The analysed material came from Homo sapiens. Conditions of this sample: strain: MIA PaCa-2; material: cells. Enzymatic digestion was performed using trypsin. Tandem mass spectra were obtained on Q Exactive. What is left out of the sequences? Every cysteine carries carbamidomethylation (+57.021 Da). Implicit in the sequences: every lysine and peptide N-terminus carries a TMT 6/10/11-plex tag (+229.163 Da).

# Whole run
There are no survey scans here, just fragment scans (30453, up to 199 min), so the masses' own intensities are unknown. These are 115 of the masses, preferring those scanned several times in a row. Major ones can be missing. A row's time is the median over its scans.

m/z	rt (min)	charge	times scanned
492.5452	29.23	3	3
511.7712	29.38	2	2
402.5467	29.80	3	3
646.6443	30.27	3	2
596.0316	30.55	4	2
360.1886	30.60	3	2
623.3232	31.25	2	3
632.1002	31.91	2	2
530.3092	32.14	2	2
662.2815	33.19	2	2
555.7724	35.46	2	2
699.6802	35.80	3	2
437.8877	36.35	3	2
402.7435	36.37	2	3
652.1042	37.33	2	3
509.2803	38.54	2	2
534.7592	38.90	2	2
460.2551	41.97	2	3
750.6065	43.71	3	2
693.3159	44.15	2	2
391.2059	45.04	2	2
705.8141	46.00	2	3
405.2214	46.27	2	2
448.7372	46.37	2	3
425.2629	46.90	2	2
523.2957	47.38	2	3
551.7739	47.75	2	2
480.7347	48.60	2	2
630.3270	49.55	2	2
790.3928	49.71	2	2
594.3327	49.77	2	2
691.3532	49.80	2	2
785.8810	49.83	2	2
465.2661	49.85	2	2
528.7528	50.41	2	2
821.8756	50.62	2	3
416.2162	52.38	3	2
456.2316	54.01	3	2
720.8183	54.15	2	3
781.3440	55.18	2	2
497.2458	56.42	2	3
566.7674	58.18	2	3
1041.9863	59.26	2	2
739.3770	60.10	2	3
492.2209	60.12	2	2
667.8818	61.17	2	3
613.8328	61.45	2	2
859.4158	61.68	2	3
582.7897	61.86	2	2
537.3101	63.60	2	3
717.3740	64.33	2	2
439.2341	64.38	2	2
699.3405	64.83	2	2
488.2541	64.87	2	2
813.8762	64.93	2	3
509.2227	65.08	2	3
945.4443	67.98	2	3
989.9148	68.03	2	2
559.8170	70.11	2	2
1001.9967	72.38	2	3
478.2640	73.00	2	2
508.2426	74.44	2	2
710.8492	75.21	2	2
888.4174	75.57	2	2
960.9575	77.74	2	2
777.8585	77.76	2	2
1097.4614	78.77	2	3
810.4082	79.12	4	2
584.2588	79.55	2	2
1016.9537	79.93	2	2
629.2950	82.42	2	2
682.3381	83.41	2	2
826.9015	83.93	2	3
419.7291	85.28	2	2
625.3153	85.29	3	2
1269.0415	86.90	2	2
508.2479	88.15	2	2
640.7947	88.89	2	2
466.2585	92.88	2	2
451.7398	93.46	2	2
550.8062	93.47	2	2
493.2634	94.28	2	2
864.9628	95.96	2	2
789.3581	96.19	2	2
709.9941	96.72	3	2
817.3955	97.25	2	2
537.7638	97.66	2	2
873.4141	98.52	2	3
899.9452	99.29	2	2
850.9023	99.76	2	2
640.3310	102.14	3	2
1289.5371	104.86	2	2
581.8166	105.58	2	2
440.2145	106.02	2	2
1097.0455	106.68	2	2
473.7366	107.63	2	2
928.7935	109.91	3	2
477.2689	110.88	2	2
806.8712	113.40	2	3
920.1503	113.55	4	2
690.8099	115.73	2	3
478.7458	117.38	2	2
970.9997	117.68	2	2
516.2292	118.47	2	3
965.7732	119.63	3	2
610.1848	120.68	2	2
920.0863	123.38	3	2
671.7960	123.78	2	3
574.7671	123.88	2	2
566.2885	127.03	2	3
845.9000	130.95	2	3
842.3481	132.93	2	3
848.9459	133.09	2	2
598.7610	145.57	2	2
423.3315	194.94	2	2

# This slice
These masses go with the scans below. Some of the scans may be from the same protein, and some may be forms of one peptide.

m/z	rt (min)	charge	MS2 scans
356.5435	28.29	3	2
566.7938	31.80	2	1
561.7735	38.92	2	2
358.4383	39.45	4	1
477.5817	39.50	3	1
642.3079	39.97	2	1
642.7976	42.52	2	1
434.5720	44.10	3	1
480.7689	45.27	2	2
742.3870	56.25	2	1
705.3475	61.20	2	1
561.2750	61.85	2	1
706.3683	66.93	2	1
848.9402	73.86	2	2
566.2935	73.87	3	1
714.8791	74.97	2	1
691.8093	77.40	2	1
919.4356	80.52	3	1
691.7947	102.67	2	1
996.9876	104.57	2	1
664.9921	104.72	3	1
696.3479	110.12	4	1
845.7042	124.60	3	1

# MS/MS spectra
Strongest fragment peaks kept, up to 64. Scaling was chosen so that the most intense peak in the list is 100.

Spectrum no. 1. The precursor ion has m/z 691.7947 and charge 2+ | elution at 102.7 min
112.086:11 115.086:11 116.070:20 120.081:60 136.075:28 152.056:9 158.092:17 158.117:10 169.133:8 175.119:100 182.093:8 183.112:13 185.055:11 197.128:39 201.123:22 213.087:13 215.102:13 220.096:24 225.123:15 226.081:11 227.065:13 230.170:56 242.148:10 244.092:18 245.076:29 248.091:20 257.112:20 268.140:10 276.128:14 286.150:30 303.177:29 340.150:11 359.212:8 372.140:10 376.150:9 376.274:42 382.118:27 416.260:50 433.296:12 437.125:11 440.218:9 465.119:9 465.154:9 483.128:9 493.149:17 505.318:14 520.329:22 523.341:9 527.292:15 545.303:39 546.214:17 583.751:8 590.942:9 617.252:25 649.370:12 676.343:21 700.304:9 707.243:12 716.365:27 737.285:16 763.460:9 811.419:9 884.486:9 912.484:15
Peaks accounted for: none
Peptide: none found

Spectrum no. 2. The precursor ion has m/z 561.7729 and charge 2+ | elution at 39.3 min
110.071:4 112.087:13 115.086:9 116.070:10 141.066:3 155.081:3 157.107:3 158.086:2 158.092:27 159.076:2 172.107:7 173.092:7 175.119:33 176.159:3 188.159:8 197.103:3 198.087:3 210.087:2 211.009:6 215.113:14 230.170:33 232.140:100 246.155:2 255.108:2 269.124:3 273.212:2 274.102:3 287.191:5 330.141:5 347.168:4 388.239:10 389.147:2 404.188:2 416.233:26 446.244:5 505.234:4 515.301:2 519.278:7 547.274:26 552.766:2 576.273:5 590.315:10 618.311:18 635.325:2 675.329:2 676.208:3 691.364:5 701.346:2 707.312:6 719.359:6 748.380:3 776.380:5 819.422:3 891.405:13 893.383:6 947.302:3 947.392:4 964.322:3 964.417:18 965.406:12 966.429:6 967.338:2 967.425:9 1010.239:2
Peaks accounted for: 175.12 is y1 +R, 232.14 is y2 +G, 347.17 is y3 +N(+0.98), 404.19 is y4 +G, 505.23 is y5 +T, 576.27 is y6 +A, 707.31 is y7 +M, 287.19 is b1 +G, 416.23 is b2 +E, 547.27 is b3 +M, 618.31 is b4 +A, 719.36 is b5 +T, 776.38 is b6 +G, 891.41 is b7 +N(+0.98), 157.11 is y1-18, 158.09 is y1-17, 215.11 is y2-17, 330.14 is y3-17, 701.35 is b5-18, 388.24 is a2, 519.28 is a3, 590.32 is a4, 691.36 is a5, 748.38 is a6, 552.77 is precursor-18(2+), 141.07 is internal TG-18, 155.08 is internal AT-18, 159.08 is internal TG, 173.09 is internal AT, 274.10 is internal TGN(+0.98), 112.09 is immonium R-17, 230.17 is whole tag
Peptide: GEMATGN(+0.98)GR
Confidence: 99%

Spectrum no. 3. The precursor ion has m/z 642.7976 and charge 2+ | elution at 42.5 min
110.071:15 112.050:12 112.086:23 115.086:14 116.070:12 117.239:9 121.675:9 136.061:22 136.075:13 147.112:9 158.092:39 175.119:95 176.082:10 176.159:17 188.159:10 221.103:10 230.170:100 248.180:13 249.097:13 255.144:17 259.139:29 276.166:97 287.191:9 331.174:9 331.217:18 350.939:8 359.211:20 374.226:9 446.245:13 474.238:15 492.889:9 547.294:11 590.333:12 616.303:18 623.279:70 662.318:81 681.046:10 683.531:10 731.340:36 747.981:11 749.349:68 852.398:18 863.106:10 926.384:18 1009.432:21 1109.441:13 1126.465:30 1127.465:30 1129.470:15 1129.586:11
Peaks accounted for: 175.12 is y1 +R, 276.17 is y2 +T, 623.28 is y5 +SME, 926.38 is y8 +STN(+0.98), 359.21 is b1 +E, 446.25 is b2 +S, 547.29 is b3 +T, 662.32 is b4 +N(+0.98), 749.35 is b5 +S, 1009.43 is b7 +ME, 158.09 is y1-17, 259.14 is y2-17, 731.34 is b5-18, 331.22 is a1, 112.09 is immonium R-17, 230.17 is whole tag
Peptide: ESTN(+0.98)SMETR
Confidence: 99%

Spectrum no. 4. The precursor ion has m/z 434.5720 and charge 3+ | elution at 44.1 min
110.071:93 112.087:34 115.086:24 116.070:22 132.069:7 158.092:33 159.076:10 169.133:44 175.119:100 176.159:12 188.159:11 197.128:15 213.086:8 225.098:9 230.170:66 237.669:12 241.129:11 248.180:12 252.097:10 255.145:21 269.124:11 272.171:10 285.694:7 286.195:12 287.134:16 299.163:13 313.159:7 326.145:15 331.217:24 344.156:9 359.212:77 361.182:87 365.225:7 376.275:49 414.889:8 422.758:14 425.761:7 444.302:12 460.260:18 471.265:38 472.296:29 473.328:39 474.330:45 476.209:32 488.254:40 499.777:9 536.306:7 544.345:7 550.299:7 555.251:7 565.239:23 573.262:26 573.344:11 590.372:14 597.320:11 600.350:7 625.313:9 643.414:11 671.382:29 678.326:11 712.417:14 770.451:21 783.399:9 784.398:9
Peaks accounted for: 175.12 is y1 +R, 361.18 is y3 +GE, 476.21 is y4 +N(+0.98), 573.26 is y5 +P, 287.13 is y5(2+), 359.21 is b1 +E, 472.30 is b2 +I, 573.34 is b3 +T, 365.23 is b4(2+) +R, 471.27 is b6(2+) +PN(+0.98), 499.78 is b7(2+) +G, 158.09 is y1-17, 344.16 is y3-17, 555.25 is y5-18, 712.42 is b4-17, 331.22 is a1, 444.30 is a2, 112.09 is immonium R-17, 230.17 is whole tag
Peptide: EITRPN(+0.98)GER
Confidence: 99%

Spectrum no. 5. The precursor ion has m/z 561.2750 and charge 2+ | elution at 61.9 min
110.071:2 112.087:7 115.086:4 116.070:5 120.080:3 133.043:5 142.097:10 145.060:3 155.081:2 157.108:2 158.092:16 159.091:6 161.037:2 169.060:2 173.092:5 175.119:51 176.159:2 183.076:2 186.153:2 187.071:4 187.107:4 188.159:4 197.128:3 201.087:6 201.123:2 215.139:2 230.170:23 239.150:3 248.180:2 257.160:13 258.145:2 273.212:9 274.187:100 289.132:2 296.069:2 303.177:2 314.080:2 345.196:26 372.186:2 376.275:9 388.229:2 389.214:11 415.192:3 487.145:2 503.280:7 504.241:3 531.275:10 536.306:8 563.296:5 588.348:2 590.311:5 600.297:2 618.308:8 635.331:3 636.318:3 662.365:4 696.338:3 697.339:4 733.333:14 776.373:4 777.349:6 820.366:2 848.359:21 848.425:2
Peaks accounted for: 175.12 is y1 +R, 274.19 is y2 +V, 389.21 is y3 +D, 504.24 is y4 +N(+0.98), 777.35 is y6 +WS, 345.20 is b1 +D, 531.28 is b2 +W, 618.31 is b3 +S, 733.33 is b4 +N(+0.98), 848.36 is b5 +D, 157.11 is y1-18, 158.09 is y1-17, 257.16 is y2-17, 372.19 is y3-17, 600.30 is b3-18, 503.28 is a2, 590.31 is a3, 820.37 is a5, 112.09 is immonium R-17, 159.09 is immonium W, 230.17 is whole tag
Peptide: DWSN(+0.98)DVR
Confidence: 99%

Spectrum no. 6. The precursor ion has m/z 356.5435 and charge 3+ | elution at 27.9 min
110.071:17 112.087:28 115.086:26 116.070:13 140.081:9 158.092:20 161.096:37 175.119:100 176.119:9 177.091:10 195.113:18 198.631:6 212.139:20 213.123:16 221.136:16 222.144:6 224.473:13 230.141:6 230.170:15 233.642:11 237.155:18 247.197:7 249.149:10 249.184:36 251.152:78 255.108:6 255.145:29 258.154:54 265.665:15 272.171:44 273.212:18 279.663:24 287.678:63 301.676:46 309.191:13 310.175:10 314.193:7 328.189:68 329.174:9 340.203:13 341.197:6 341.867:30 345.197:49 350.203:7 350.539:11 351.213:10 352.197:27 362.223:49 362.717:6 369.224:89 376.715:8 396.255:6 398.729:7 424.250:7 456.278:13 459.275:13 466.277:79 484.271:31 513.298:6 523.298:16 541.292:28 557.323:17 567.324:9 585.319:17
Peaks accounted for: 175.12 is y1 +R, 272.17 is y2 +P, 369.22 is y3 +P, 466.28 is y4 +P, 233.64 is y4(2+), 567.32 is y5 +T, 345.20 is b1 +D, 251.15 is b2(2+) +R, 301.68 is b3(2+) +T, 350.20 is b4(2+) +P, 398.73 is b5(2+) +P, 158.09 is y1-17, 255.15 is y2-17, 351.21 is y3-18, 352.20 is y3-17, 484.27 is b2-17, 585.32 is b3-17, 341.20 is b4-18(2+), 350.54 is precursor-18(3+), 195.11 is internal PP, 258.15 is internal RT, 112.09 is immonium R-17, 230.17 is whole tag
Peptide: DRTPPPR
Confidence: 99%

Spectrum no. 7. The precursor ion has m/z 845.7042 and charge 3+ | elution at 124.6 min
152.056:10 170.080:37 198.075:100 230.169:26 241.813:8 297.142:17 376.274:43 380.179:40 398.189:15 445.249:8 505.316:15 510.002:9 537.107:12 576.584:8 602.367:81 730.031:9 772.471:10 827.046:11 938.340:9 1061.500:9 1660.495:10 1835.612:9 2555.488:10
Peaks accounted for: none
Peptide: no reliable match

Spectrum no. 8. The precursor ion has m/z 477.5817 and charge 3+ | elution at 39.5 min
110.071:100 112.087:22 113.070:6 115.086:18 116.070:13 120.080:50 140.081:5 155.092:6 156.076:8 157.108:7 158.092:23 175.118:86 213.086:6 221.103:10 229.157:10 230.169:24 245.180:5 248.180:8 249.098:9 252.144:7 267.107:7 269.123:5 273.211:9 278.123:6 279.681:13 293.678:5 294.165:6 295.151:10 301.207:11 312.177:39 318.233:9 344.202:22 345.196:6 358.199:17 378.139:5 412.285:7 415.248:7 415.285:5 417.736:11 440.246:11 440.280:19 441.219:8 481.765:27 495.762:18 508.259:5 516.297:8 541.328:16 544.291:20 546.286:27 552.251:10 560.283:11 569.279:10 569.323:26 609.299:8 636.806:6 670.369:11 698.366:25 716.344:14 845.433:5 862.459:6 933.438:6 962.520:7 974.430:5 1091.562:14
Peaks accounted for: 175.12 is y1 +R, 312.18 is y2 +H, 441.22 is y3 +E, 569.28 is y4 +Q, 716.34 is y5 +F, 974.43 is y7 +EE, 301.21 is b1 +A, 229.16 is b2(2+) +R, 293.68 is b3(2+) +E, 358.20 is b4(2+) +E, 862.46 is b5 +F, 495.76 is b6(2+) +Q, 560.28 is b7(2+) +E, 157.11 is y1-18, 158.09 is y1-17, 294.17 is y2-18, 295.15 is y2-17, 552.25 is y4-17, 440.28 is b2-17, 569.32 is b3-17, 698.37 is b4-17, 845.43 is b5-17, 273.21 is a1, 249.10 is internal EH-18, 267.11 is internal EH, 110.07 is immonium H, 112.09 is immonium R-17, 120.08 is immonium F, 230.17 is whole tag
Peptide: AREEFQEHR
Confidence: 99%

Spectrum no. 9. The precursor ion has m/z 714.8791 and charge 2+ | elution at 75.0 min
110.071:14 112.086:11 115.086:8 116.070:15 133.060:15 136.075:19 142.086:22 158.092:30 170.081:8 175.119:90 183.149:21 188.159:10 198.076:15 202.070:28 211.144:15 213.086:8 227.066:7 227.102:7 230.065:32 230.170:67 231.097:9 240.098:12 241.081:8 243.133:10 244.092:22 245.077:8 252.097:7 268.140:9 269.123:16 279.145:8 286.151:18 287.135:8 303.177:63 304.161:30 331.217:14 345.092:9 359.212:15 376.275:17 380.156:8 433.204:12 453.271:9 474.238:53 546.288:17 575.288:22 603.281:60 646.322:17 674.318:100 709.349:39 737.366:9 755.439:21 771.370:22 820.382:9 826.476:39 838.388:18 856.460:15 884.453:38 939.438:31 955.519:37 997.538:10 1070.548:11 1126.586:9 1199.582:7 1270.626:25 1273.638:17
Peaks accounted for: 175.12 is y1 +R, 303.18 is y2 +Q, 755.44 is y6, 826.48 is y7 +A, 955.52 is y8 +E, 1070.55 is y9 +D, 359.21 is b1 +E, 474.24 is b2 +D, 603.28 is b3 +E, 674.32 is b4 +A, 771.37 is b5 +P, 884.45 is b6 +I, 997.54 is b7 +L, 1126.59 is b8 +E, 158.09 is y1-17, 286.15 is y2-17, 331.22 is a1, 575.29 is a3, 646.32 is a4, 856.46 is a6, 183.15 is internal PI-28, 211.14 is internal PI, 227.07 is internal DE-18, 243.13 is internal LE, 245.08 is internal DE, 453.27 is internal PILE, 112.09 is immonium R-17, 230.17 is whole tag
Peptide: EDEAPILEQR
Confidence: 99%

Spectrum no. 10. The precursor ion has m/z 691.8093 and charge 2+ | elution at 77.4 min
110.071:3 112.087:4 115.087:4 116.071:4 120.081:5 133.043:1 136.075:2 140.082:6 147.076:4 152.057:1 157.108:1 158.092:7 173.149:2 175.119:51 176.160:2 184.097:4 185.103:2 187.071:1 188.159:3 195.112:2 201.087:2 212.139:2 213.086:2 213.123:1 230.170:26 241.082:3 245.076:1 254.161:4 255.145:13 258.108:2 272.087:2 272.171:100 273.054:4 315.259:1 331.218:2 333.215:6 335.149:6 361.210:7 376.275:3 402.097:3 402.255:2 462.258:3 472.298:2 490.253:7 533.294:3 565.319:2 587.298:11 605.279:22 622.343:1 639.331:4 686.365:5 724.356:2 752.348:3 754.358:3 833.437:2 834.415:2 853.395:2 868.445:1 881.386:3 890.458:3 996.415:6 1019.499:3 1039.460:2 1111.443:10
Peaks accounted for: 175.12 is y1 +R, 272.17 is y2 +P, 361.21 is b1 +M, 490.25 is b2 +E, 605.28 is b3 +D, 752.35 is b4 +F, 881.39 is b5 +E, 996.42 is b6 +D, 1111.44 is b7 +D, 157.11 is y1-18, 158.09 is y1-17, 254.16 is y2-18, 255.15 is y2-17, 333.22 is a1, 462.26 is a2, 724.36 is a4, 853.40 is a5, 213.09 is internal DP, 245.08 is internal ED, 112.09 is immonium R-17, 120.08 is immonium F, 230.17 is whole tag
Peptide: MEDFEDDPR
Confidence: 99%

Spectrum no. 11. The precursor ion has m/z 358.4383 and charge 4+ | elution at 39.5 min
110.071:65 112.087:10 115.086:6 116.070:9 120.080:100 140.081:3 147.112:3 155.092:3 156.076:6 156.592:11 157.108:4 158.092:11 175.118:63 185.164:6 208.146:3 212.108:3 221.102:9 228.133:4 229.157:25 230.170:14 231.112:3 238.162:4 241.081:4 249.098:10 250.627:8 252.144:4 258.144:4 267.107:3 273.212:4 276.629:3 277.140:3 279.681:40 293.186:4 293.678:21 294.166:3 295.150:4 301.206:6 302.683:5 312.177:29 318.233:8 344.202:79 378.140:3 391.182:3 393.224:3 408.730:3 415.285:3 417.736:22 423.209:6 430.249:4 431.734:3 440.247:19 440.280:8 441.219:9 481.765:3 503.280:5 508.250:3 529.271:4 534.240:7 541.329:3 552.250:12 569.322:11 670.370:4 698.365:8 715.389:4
The same neutral mass as scan 8, at another charge and at about the same time. Recurring here: that scan's b1, b2(2+), b3(2+), y1, y2 and y3.
Peaks accounted for: 175.12 is y1 +R, 312.18 is y2 +H, 156.59 is y2(2+), 441.22 is y3 +E, 301.21 is b1 +A, 229.16 is b2(2+) +R, 293.68 is b3(2+) +E, 715.39 is b4 +E, 431.73 is b5(2+) +F, 157.11 is y1-18, 158.09 is y1-17, 294.17 is y2-18, 295.15 is y2-17, 423.21 is y3-18, 212.11 is y3-18(2+), 552.25 is y4-17, 276.63 is y4-17(2+), 440.28 is b2-17, 569.32 is b3-17, 698.37 is b4-17, 273.21 is a1, 249.10 is internal EH-18, 267.11 is internal EH, 110.07 is immonium H, 112.09 is immonium R-17, 120.08 is immonium F, 230.17 is whole tag
Peptide: AREEFQEHR
Confidence: 99%

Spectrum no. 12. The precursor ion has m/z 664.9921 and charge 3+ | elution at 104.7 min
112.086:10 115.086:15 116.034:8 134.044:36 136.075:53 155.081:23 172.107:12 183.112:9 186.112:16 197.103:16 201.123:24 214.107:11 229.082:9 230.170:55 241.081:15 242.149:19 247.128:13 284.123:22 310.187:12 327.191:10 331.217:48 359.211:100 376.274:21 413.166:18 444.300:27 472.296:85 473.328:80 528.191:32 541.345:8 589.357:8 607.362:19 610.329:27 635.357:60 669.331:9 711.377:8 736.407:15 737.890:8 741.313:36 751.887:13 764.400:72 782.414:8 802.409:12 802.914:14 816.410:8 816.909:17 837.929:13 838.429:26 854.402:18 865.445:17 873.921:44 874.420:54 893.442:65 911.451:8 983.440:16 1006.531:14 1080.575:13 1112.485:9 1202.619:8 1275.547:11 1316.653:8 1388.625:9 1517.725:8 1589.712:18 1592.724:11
Peaks accounted for: 134.04 is y1 +D, 247.13 is y2 +L, 359.21 is b1 +E, 472.30 is b2 +I, 635.36 is b3 +Y, 764.40 is b4 +E, 893.44 is b5 +E, 1006.53 is b6 +L, 610.33 is b8(2+) +GR, 751.89 is b11(2+) +PGE, 816.41 is b12(2+) +E, 873.92 is b13(2+) +D, 116.03 is y1-18, 1202.62 is b8-17, 331.22 is a1, 444.30 is a2, 607.36 is a3, 736.41 is a4, 865.45 is a5, 155.08 is internal PG, 284.12 is internal PGE, 413.17 is internal PGEE, 528.19 is internal PGEED, 112.09 is immonium R-17, 136.08 is immonium Y, 230.17 is whole tag, 874.42 is b13(2+) iso1
Peptide: EIYEELGRPGEEDLD
Confidence: 99%

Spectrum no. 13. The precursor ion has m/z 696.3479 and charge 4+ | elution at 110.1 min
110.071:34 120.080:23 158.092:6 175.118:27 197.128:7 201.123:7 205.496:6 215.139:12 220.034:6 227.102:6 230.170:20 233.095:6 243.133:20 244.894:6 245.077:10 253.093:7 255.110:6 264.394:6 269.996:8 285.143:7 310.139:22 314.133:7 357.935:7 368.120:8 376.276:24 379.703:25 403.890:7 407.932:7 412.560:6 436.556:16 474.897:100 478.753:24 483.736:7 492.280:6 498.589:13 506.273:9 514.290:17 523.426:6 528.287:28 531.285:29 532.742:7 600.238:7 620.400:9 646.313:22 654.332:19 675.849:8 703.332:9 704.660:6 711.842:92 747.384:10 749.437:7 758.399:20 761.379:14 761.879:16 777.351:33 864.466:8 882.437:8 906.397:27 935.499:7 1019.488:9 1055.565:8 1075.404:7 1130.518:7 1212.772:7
Peaks accounted for: 175.12 is y1 +R, 531.29 is y4 +ELN, 646.31 is y5 +D, 777.35 is y6 +M, 906.40 is y7 +E, 1019.49 is y8 +L, 758.40 is b4, 379.70 is b4(2+), 478.75 is b6(2+) +PT, 1055.57 is b7 +V, 528.29 is b7(2+), 654.33 is b9(2+) +HD, 436.56 is b9(3+), 711.84 is b10(2+) +D, 474.90 is b10(3+), 761.38 is b11(2+) +V, 882.44 is b13(2+) +LE, 158.09 is y1-17, 1130.52 is y9-18, 703.33 is b10-17(2+), 201.12 is internal TV, 215.14 is internal LE-28, 243.13 is internal LE, 245.08 is internal DE, 253.09 is internal HD, 314.13 is internal DPT, 368.12 is internal HDD, 110.07 is immonium H, 230.17 is whole tag, 761.88 is b11(2+) iso1
Peptide: EQRDPTVHDDVLELEMDELNR
Confidence: 90%

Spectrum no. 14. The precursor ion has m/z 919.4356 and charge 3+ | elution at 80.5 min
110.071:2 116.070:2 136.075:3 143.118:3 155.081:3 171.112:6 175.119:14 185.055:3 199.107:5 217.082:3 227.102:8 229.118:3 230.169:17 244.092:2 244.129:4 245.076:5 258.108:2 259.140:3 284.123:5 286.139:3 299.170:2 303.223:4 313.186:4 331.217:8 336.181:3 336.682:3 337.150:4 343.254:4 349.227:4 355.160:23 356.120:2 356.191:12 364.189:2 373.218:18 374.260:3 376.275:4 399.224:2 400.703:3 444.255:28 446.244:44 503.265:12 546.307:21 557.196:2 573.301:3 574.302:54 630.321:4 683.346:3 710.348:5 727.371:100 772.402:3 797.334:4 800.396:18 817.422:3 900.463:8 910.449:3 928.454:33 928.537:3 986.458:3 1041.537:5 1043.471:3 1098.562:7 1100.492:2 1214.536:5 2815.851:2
Peaks accounted for: 175.12 is y1 +R, 373.22 is y3 +PT, 444.26 is y4 +A, 573.30 is y5 +E, 630.32 is y6 +G, 727.37 is y7 +P, 364.19 is y7(2+), 986.46 is y10 +GSD, 1043.47 is y11 +G, 1100.49 is y12 +G, 1214.54 is y14 +GG, 331.22 is b1 +T, 446.24 is b2 +N(+0.98), 503.27 is b3 +G, 574.30 is b4 +A, 800.40 is b6 +PE, 928.45 is b7 +Q, 1041.54 is b8 +I, 1098.56 is b9 +G, 259.14 is y2-17, 356.19 is y3-17, 710.35 is y7-17, 910.45 is b7-18, 303.22 is a1, 546.31 is a4, 772.40 is a6, 900.46 is a7, 143.12 is internal IG-28, 155.08 is internal PG, 171.11 is internal IG, 199.11 is internal PT, 217.08 is internal ES, 227.10 is internal PE, 229.12 is internal LD, 244.09 is internal N(+0.98)GA, 245.08 is internal DE, 258.11 is internal EQ, 284.12 is internal PGE, 286.14 is internal GLD, 299.17 is internal QIG, 337.15 is internal PEQ-18, 355.16 is internal PEQ, 399.22 is internal IGLD, 230.17 is whole tag
Peptide: TN(+0.98)GAPEQIGLDESGGGGGSDPGEAPTR
Confidence: 99%

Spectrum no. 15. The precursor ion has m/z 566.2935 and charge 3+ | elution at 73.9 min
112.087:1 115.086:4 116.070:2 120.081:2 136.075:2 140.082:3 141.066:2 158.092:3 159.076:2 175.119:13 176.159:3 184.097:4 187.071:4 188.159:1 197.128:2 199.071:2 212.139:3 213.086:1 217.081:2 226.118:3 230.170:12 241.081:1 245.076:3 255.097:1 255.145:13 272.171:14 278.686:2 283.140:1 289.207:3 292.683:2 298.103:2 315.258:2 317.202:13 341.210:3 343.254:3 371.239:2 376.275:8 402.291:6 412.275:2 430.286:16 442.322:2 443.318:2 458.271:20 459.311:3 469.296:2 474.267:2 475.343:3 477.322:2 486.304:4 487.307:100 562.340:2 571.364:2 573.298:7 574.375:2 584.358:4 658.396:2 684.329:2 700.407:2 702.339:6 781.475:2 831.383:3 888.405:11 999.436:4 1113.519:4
Peaks accounted for: 175.12 is y1 +R, 272.17 is y2 +P, 371.24 is y3 +V, 458.27 is y4 +S, 573.30 is y5 +D, 702.34 is y6 +E, 831.38 is y7 +E, 888.41 is y8 +G, 1113.52 is y10 +PQ, 317.20 is b1 +S, 430.29 is b2 +L, 487.31 is b3 +G, 584.36 is b4 +P, 158.09 is y1-17, 255.15 is y2-17, 684.33 is y6-18, 999.44 is y9-17, 412.28 is b2-18, 469.30 is b3-18, 289.21 is a1, 402.29 is a2, 459.31 is a3, 159.08 is internal GE-28, 187.07 is internal GE, 197.13 is internal VP, 217.08 is internal ED-28, 226.12 is internal PQ, 245.08 is internal ED, 283.14 is internal PQG, 112.09 is immonium R-17, 230.17 is whole tag
Peptide: SLGPPQGEEDSVPR
Confidence: 99%

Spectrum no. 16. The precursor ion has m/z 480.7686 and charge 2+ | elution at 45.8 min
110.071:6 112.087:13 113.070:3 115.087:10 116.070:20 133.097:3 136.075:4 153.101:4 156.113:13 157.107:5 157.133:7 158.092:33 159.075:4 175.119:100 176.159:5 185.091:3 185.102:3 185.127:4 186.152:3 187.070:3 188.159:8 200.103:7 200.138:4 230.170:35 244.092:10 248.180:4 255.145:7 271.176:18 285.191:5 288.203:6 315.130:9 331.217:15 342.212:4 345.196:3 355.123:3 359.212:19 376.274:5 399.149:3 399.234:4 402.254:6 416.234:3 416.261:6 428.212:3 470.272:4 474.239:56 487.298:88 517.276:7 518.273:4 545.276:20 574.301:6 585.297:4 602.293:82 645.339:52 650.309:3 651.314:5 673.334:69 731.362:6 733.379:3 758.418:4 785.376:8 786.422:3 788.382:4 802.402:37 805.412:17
Peaks accounted for: 175.12 is y1 +R, 288.20 is y2 +L, 416.26 is y4 +GA, 487.30 is y5 +A, 359.21 is b1 +E, 474.24 is b2 +N(+0.98), 545.28 is b3 +A, 602.29 is b4 +G, 673.33 is b5 +A, 786.42 is b6 +L, 157.11 is y1-18, 158.09 is y1-17, 271.18 is y2-17, 342.21 is y3-17, 399.23 is y4-17, 470.27 is y5-17, 585.30 is y6-17, 331.22 is a1, 517.28 is a3, 574.30 is a4, 645.34 is a5, 758.42 is a6, 157.13 is internal AL-28, 159.08 is internal N(+0.98)A-28, 185.13 is internal AL, 187.07 is internal N(+0.98)A, 200.10 is internal AGA, 244.09 is internal N(+0.98)AG, 315.13 is internal N(+0.98)AGA, 112.09 is immonium R-17, 230.17 is whole tag
Peptide: EN(+0.98)AGALR
Confidence: 99%

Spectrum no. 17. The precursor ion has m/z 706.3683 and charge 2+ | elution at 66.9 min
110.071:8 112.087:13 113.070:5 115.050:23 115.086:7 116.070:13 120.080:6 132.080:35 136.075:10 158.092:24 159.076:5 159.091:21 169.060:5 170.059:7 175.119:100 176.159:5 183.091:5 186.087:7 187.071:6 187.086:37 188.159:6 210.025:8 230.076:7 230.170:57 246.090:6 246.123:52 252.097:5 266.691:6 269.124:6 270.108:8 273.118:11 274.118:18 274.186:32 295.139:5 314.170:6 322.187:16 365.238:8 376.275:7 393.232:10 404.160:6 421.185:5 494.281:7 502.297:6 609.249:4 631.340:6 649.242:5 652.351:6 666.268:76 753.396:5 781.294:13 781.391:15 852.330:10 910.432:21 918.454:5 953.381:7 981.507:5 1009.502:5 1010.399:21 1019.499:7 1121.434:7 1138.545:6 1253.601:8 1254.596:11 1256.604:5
Peaks accounted for: 175.12 is y1 +R, 274.19 is y2 +V, 502.30 is y4 +VE, 631.34 is y5 +E, 918.45 is y8 +TGE, 1019.50 is y9 +T, 393.23 is b1 +Y, 494.28 is b2 +T, 652.35 is b4 +TG, 781.39 is b5 +E, 910.43 is b6 +E, 1009.50 is b7 +V, 1138.55 is b8 +E, 158.09 is y1-17, 365.24 is a1, 753.40 is a5, 981.51 is a7, 112.09 is immonium R-17, 136.08 is immonium Y, 230.17 is whole tag
Peptide: YTTGEEVEVR
Confidence: 99%

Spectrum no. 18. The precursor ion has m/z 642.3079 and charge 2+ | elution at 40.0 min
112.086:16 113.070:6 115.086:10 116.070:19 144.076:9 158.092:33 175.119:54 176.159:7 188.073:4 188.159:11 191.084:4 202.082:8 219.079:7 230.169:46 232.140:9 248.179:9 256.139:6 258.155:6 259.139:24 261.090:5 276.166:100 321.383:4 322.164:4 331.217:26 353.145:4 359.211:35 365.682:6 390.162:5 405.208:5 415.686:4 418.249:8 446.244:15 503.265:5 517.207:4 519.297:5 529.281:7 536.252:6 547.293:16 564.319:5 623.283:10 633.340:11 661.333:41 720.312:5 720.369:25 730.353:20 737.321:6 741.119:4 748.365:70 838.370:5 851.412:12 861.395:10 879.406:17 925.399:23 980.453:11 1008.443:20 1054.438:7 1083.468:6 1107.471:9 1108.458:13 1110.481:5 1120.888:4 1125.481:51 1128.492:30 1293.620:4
Relative to scan 3, the neutral mass is about 0.98 Da lighter. The peaks in common include scan 3's b1, b2, b3, y1, y2 and y5. Shifted by that mass: that scan's b4 to 661.33, b5 to 748.37, b7 to 1008.44, y8 to 925.40.
Peaks accounted for: 175.12 is y1 +R, 276.17 is y2 +T, 405.21 is y3 +E, 536.25 is y4 +M, 623.28 is y5 +S, 737.32 is y6 +N, 838.37 is y7 +T, 925.40 is y8 +S, 359.21 is b1 +E, 446.24 is b2 +S, 547.29 is b3 +T, 661.33 is b4 +N, 748.37 is b5 +S, 879.41 is b6 +M, 1008.44 is b7 +E, 158.09 is y1-17, 258.16 is y2-18, 259.14 is y2-17, 529.28 is b3-18, 730.35 is b5-18, 861.40 is b6-18, 331.22 is a1, 418.25 is a2, 519.30 is a3, 633.34 is a4, 720.37 is a5, 851.41 is a6, 980.45 is a7, 191.08 is internal SM-28, 202.08 is internal NS, 219.08 is internal SM, 261.09 is internal ME, 390.16 is internal STNS, 112.09 is immonium R-17, 230.17 is whole tag
Peptide: ESTNSMETR
Confidence: 99%

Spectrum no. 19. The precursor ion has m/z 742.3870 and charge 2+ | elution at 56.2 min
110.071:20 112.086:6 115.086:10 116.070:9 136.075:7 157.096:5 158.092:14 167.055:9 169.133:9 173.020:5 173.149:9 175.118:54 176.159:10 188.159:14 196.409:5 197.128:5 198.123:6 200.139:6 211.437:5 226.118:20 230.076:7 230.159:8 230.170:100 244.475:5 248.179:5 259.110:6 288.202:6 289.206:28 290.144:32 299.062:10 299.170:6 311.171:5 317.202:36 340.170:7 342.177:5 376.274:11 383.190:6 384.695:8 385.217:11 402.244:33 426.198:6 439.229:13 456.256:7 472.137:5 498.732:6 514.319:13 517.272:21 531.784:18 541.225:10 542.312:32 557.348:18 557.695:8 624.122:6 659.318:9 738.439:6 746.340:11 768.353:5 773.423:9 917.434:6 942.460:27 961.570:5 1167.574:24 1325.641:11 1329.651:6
Peaks accounted for: 175.12 is y1 +R, 288.20 is y2 +I, 402.24 is y3 +N, 517.27 is y4 +D, 746.34 is y6 +ND, 942.46 is y8 +PV, 1167.57 is y10 +PQ, 317.20 is b1 +S, 542.31 is b3 +PQ, 738.44 is b5 +PV, 158.09 is y1-17, 385.22 is y3-17, 289.21 is a1, 514.32 is a3, 311.17 is internal PVN, 426.20 is internal PVND, 439.23 is internal QPVN, 541.23 is internal PVNDD, 112.09 is immonium R-17, 230.17 is whole tag
Peptide: SPQPVNDDNIR
Confidence: 99%

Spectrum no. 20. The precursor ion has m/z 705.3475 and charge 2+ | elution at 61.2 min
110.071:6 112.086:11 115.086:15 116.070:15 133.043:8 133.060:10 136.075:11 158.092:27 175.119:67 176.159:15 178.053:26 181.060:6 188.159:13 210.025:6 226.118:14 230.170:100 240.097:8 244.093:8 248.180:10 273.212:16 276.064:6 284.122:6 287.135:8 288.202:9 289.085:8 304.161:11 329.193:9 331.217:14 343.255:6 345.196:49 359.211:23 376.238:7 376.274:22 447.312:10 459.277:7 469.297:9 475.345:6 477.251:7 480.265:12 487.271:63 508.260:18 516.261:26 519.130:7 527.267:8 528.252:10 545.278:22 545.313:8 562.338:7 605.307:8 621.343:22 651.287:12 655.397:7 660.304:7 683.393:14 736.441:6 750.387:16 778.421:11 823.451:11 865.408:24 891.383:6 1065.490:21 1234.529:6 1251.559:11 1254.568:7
Peaks accounted for: 175.12 is y1 +R, 545.28 is y5, 660.30 is y6 +D, 1065.49 is y9 +YLE, 345.20 is b1 +D, 508.26 is b2 +Y, 621.34 is b3 +L, 750.39 is b4 +E, 865.41 is b5 +D, 158.09 is y1-17, 528.25 is y5-17, 480.27 is a2, 112.09 is immonium R-17, 136.08 is immonium Y, 230.17 is whole tag
Peptide: DYLEDQQGGR
Confidence: 99%

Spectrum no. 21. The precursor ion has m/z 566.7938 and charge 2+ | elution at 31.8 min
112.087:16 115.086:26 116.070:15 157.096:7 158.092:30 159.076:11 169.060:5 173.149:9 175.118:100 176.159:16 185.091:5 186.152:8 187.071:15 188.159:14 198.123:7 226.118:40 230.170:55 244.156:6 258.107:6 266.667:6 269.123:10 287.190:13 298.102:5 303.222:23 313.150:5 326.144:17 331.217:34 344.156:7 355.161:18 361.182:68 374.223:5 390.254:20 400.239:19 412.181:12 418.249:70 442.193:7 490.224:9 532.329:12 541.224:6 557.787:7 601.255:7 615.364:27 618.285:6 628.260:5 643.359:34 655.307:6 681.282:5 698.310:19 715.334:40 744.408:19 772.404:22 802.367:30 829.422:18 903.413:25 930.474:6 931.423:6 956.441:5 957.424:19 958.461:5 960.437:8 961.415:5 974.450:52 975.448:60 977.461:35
Peaks accounted for: 175.12 is y1 +R, 361.18 is y3 +GE, 490.22 is y4 +E, 618.29 is y5 +Q, 715.33 is y6 +P, 802.37 is y7 +S, 331.22 is b1 +T, 418.25 is b2 +S, 643.36 is b4 +PQ, 772.40 is b5 +E, 829.42 is b6 +G, 958.46 is b7 +E, 158.09 is y1-17, 344.16 is y3-17, 601.26 is y5-17, 698.31 is y6-17, 400.24 is b2-18, 303.22 is a1, 390.25 is a2, 615.36 is a4, 744.41 is a5, 930.47 is a7, 557.79 is precursor-18(2+), 157.10 is internal SP-28, 159.08 is internal EG-28, 169.06 is internal EG-18, 185.09 is internal SP, 187.07 is internal EG, 198.12 is internal PQ-28, 226.12 is internal PQ, 258.11 is internal QE, 313.15 is internal SPQ, 355.16 is internal PQE, 412.18 is internal PQEG, 442.19 is internal SPQE, 541.22 is internal PQEGE, 112.09 is immonium R-17, 230.17 is whole tag
Peptide: TSPQEGER
Confidence: 99%

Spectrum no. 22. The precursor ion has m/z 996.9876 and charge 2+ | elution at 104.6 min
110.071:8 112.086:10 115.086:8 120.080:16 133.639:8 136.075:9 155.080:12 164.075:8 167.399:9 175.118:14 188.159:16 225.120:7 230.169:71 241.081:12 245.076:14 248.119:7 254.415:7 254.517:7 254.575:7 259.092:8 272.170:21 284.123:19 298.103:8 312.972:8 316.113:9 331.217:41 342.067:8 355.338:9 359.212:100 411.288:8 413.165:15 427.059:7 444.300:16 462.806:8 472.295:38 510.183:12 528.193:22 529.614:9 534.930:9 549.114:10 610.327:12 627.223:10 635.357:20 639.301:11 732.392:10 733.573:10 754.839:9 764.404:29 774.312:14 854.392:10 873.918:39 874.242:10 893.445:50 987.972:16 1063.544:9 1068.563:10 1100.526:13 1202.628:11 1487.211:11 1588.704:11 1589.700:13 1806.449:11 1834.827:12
Same neutral mass as scan 12, in a different charge state and at about the same time. Recurring here: that scan's b1, b2, b3, b4, b5, b8(2+) and b13(2+).
Peaks accounted for: 774.31 is y7, 1100.53 is y10 +LGR, 359.21 is b1 +E, 472.30 is b2 +I, 635.36 is b3 +Y, 764.40 is b4 +E, 893.45 is b5 +E, 1063.54 is b7 +LG, 610.33 is b8(2+) +R, 873.92 is b13(2+), 1202.63 is b8-17, 331.22 is a1, 444.30 is a2, 987.97 is precursor-18(2+), 155.08 is internal PG, 241.08 is internal EE-18, 245.08 is internal ED, 259.09 is internal EE, 284.12 is internal PGE, 298.10 is internal GEE-18, 316.11 is internal GEE, 413.17 is internal PGEE, 528.19 is internal PGEED, 112.09 is immonium R-17, 136.08 is immonium Y, 230.17 is whole tag
Peptide: EIYEELGRPGEEDLD
Confidence: 98%

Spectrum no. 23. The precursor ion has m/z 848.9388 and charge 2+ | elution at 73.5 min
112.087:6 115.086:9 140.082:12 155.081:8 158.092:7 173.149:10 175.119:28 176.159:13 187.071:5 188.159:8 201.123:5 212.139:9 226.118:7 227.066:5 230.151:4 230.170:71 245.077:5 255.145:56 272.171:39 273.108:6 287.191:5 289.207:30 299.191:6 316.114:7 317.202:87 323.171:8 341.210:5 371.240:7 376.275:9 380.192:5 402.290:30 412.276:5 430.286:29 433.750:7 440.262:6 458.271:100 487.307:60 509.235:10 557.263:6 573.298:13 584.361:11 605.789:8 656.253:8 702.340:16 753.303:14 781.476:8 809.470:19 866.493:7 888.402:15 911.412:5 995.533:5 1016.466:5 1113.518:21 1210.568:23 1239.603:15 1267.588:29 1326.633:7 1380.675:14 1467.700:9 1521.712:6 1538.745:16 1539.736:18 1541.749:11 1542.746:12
Same neutral mass as scan 15, in a different charge state and at about the same time. Recurring here: scan 15's y1, y2, y3, y4, y5, y6, y8 and y10.
Peaks accounted for: 175.12 is y1 +R, 272.17 is y2 +P, 371.24 is y3 +V, 458.27 is y4 +S, 573.30 is y5 +D, 702.34 is y6 +E, 888.40 is y8 +GE, 1016.47 is y9 +Q, 1113.52 is y10 +P, 557.26 is y10(2+), 1210.57 is y11 +P, 605.79 is y11(2+), 1267.59 is y12 +G, 1380.68 is y13 +L, 317.20 is b1 +S, 430.29 is b2 +L, 487.31 is b3 +G, 584.36 is b4 +P, 809.47 is b6 +PQ, 866.49 is b7 +G, 995.53 is b8 +E, 1239.60 is b10 +ED, 1326.63 is b11 +S, 158.09 is y1-17, 255.15 is y2-17, 440.26 is y4-18, 412.28 is b2-18, 289.21 is a1, 402.29 is a2, 781.48 is a6, 155.08 is internal GP, 187.07 is internal GE, 226.12 is internal PQ, 227.07 is internal ED-18, 245.08 is internal ED, 316.11 is internal GEE, 323.17 is internal PPQ, 380.19 is internal GPPQ, 509.24 is internal PPQGE, 656.25 is internal PQGEED, 112.09 is immonium R-17, 230.17 is whole tag
Peptide: SLGPPQGEEDSVPR
Confidence: 99%

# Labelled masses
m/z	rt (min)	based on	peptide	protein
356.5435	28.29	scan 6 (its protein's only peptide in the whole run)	DRTPPPR	RPS26P11 (or a close relative) (rests on one peptide)
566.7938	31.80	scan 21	TSPQEGER	PRKDC
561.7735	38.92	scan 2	GEMATGN(+0.98)GR	VBP1
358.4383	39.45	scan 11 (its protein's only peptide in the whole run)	AREEFQEHR	TRMT61A (rests on one peptide)
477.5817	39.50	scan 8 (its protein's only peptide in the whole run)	AREEFQEHR	TRMT61A (rests on one peptide)
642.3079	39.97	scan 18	ESTNSMETR	VBP1
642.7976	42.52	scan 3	ESTN(+0.98)SMETR	VBP1
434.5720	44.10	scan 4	EITRPN(+0.98)GER	ZMYM3
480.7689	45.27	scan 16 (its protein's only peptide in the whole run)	EN(+0.98)AGALR	RBM14 (rests on one peptide)
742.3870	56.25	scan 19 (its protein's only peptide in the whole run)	SPQPVNDDNIR	MYPN (rests on one peptide)
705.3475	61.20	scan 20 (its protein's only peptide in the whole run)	DYLEDQQGGR	FDFT1 (rests on one peptide)
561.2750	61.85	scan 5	DWSN(+0.98)DVR	PRKDC
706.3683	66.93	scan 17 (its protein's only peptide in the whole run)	YTTGEEVEVR	SUPV3L1 (rests on one peptide)
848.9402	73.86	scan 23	SLGPPQGEEDSVPR	PRKDC
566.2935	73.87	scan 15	SLGPPQGEEDSVPR	PRKDC
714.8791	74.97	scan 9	EDEAPILEQR	ZMYM3
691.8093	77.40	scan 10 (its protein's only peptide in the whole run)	MEDFEDDPR	WDR13 (rests on one peptide)
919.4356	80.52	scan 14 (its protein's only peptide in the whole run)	TN(+0.98)GAPEQIGLDESGGGGGSDPGEAPTR	CDK16 (rests on one peptide)
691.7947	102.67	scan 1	no label	-
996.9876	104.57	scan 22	EIYEELGRPGEEDLD	ZMYM3
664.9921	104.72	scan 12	EIYEELGRPGEEDLD	ZMYM3
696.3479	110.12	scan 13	EQRDPTVHDDVLELEMDELNR	PRKDC
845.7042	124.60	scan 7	no label	-

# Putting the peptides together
- Scans 2, 3 and 18: 2 peptides of Prefoldin subunit 3 (VBP1, P61758). These scans cover residues 11-19 and 96-104 of its 197 residues.
- Scans 4, 9, 12 and 22: 3 peptides of Zinc finger MYM-type protein 3 (ZMYM3, Q14202). These scans cover residues 1121-1129, 1277-1286 and 1356-1370 of its 1370 residues.
- Scans 5, 13, 15, 21 and 23: 4 peptides of DNA-dependent protein kinase catalytic subunit (PRKDC, P78527). These scans cover residues 1322-1329, 2070-2090, 2107-2120 and 3587-3593 of its 4128 residues.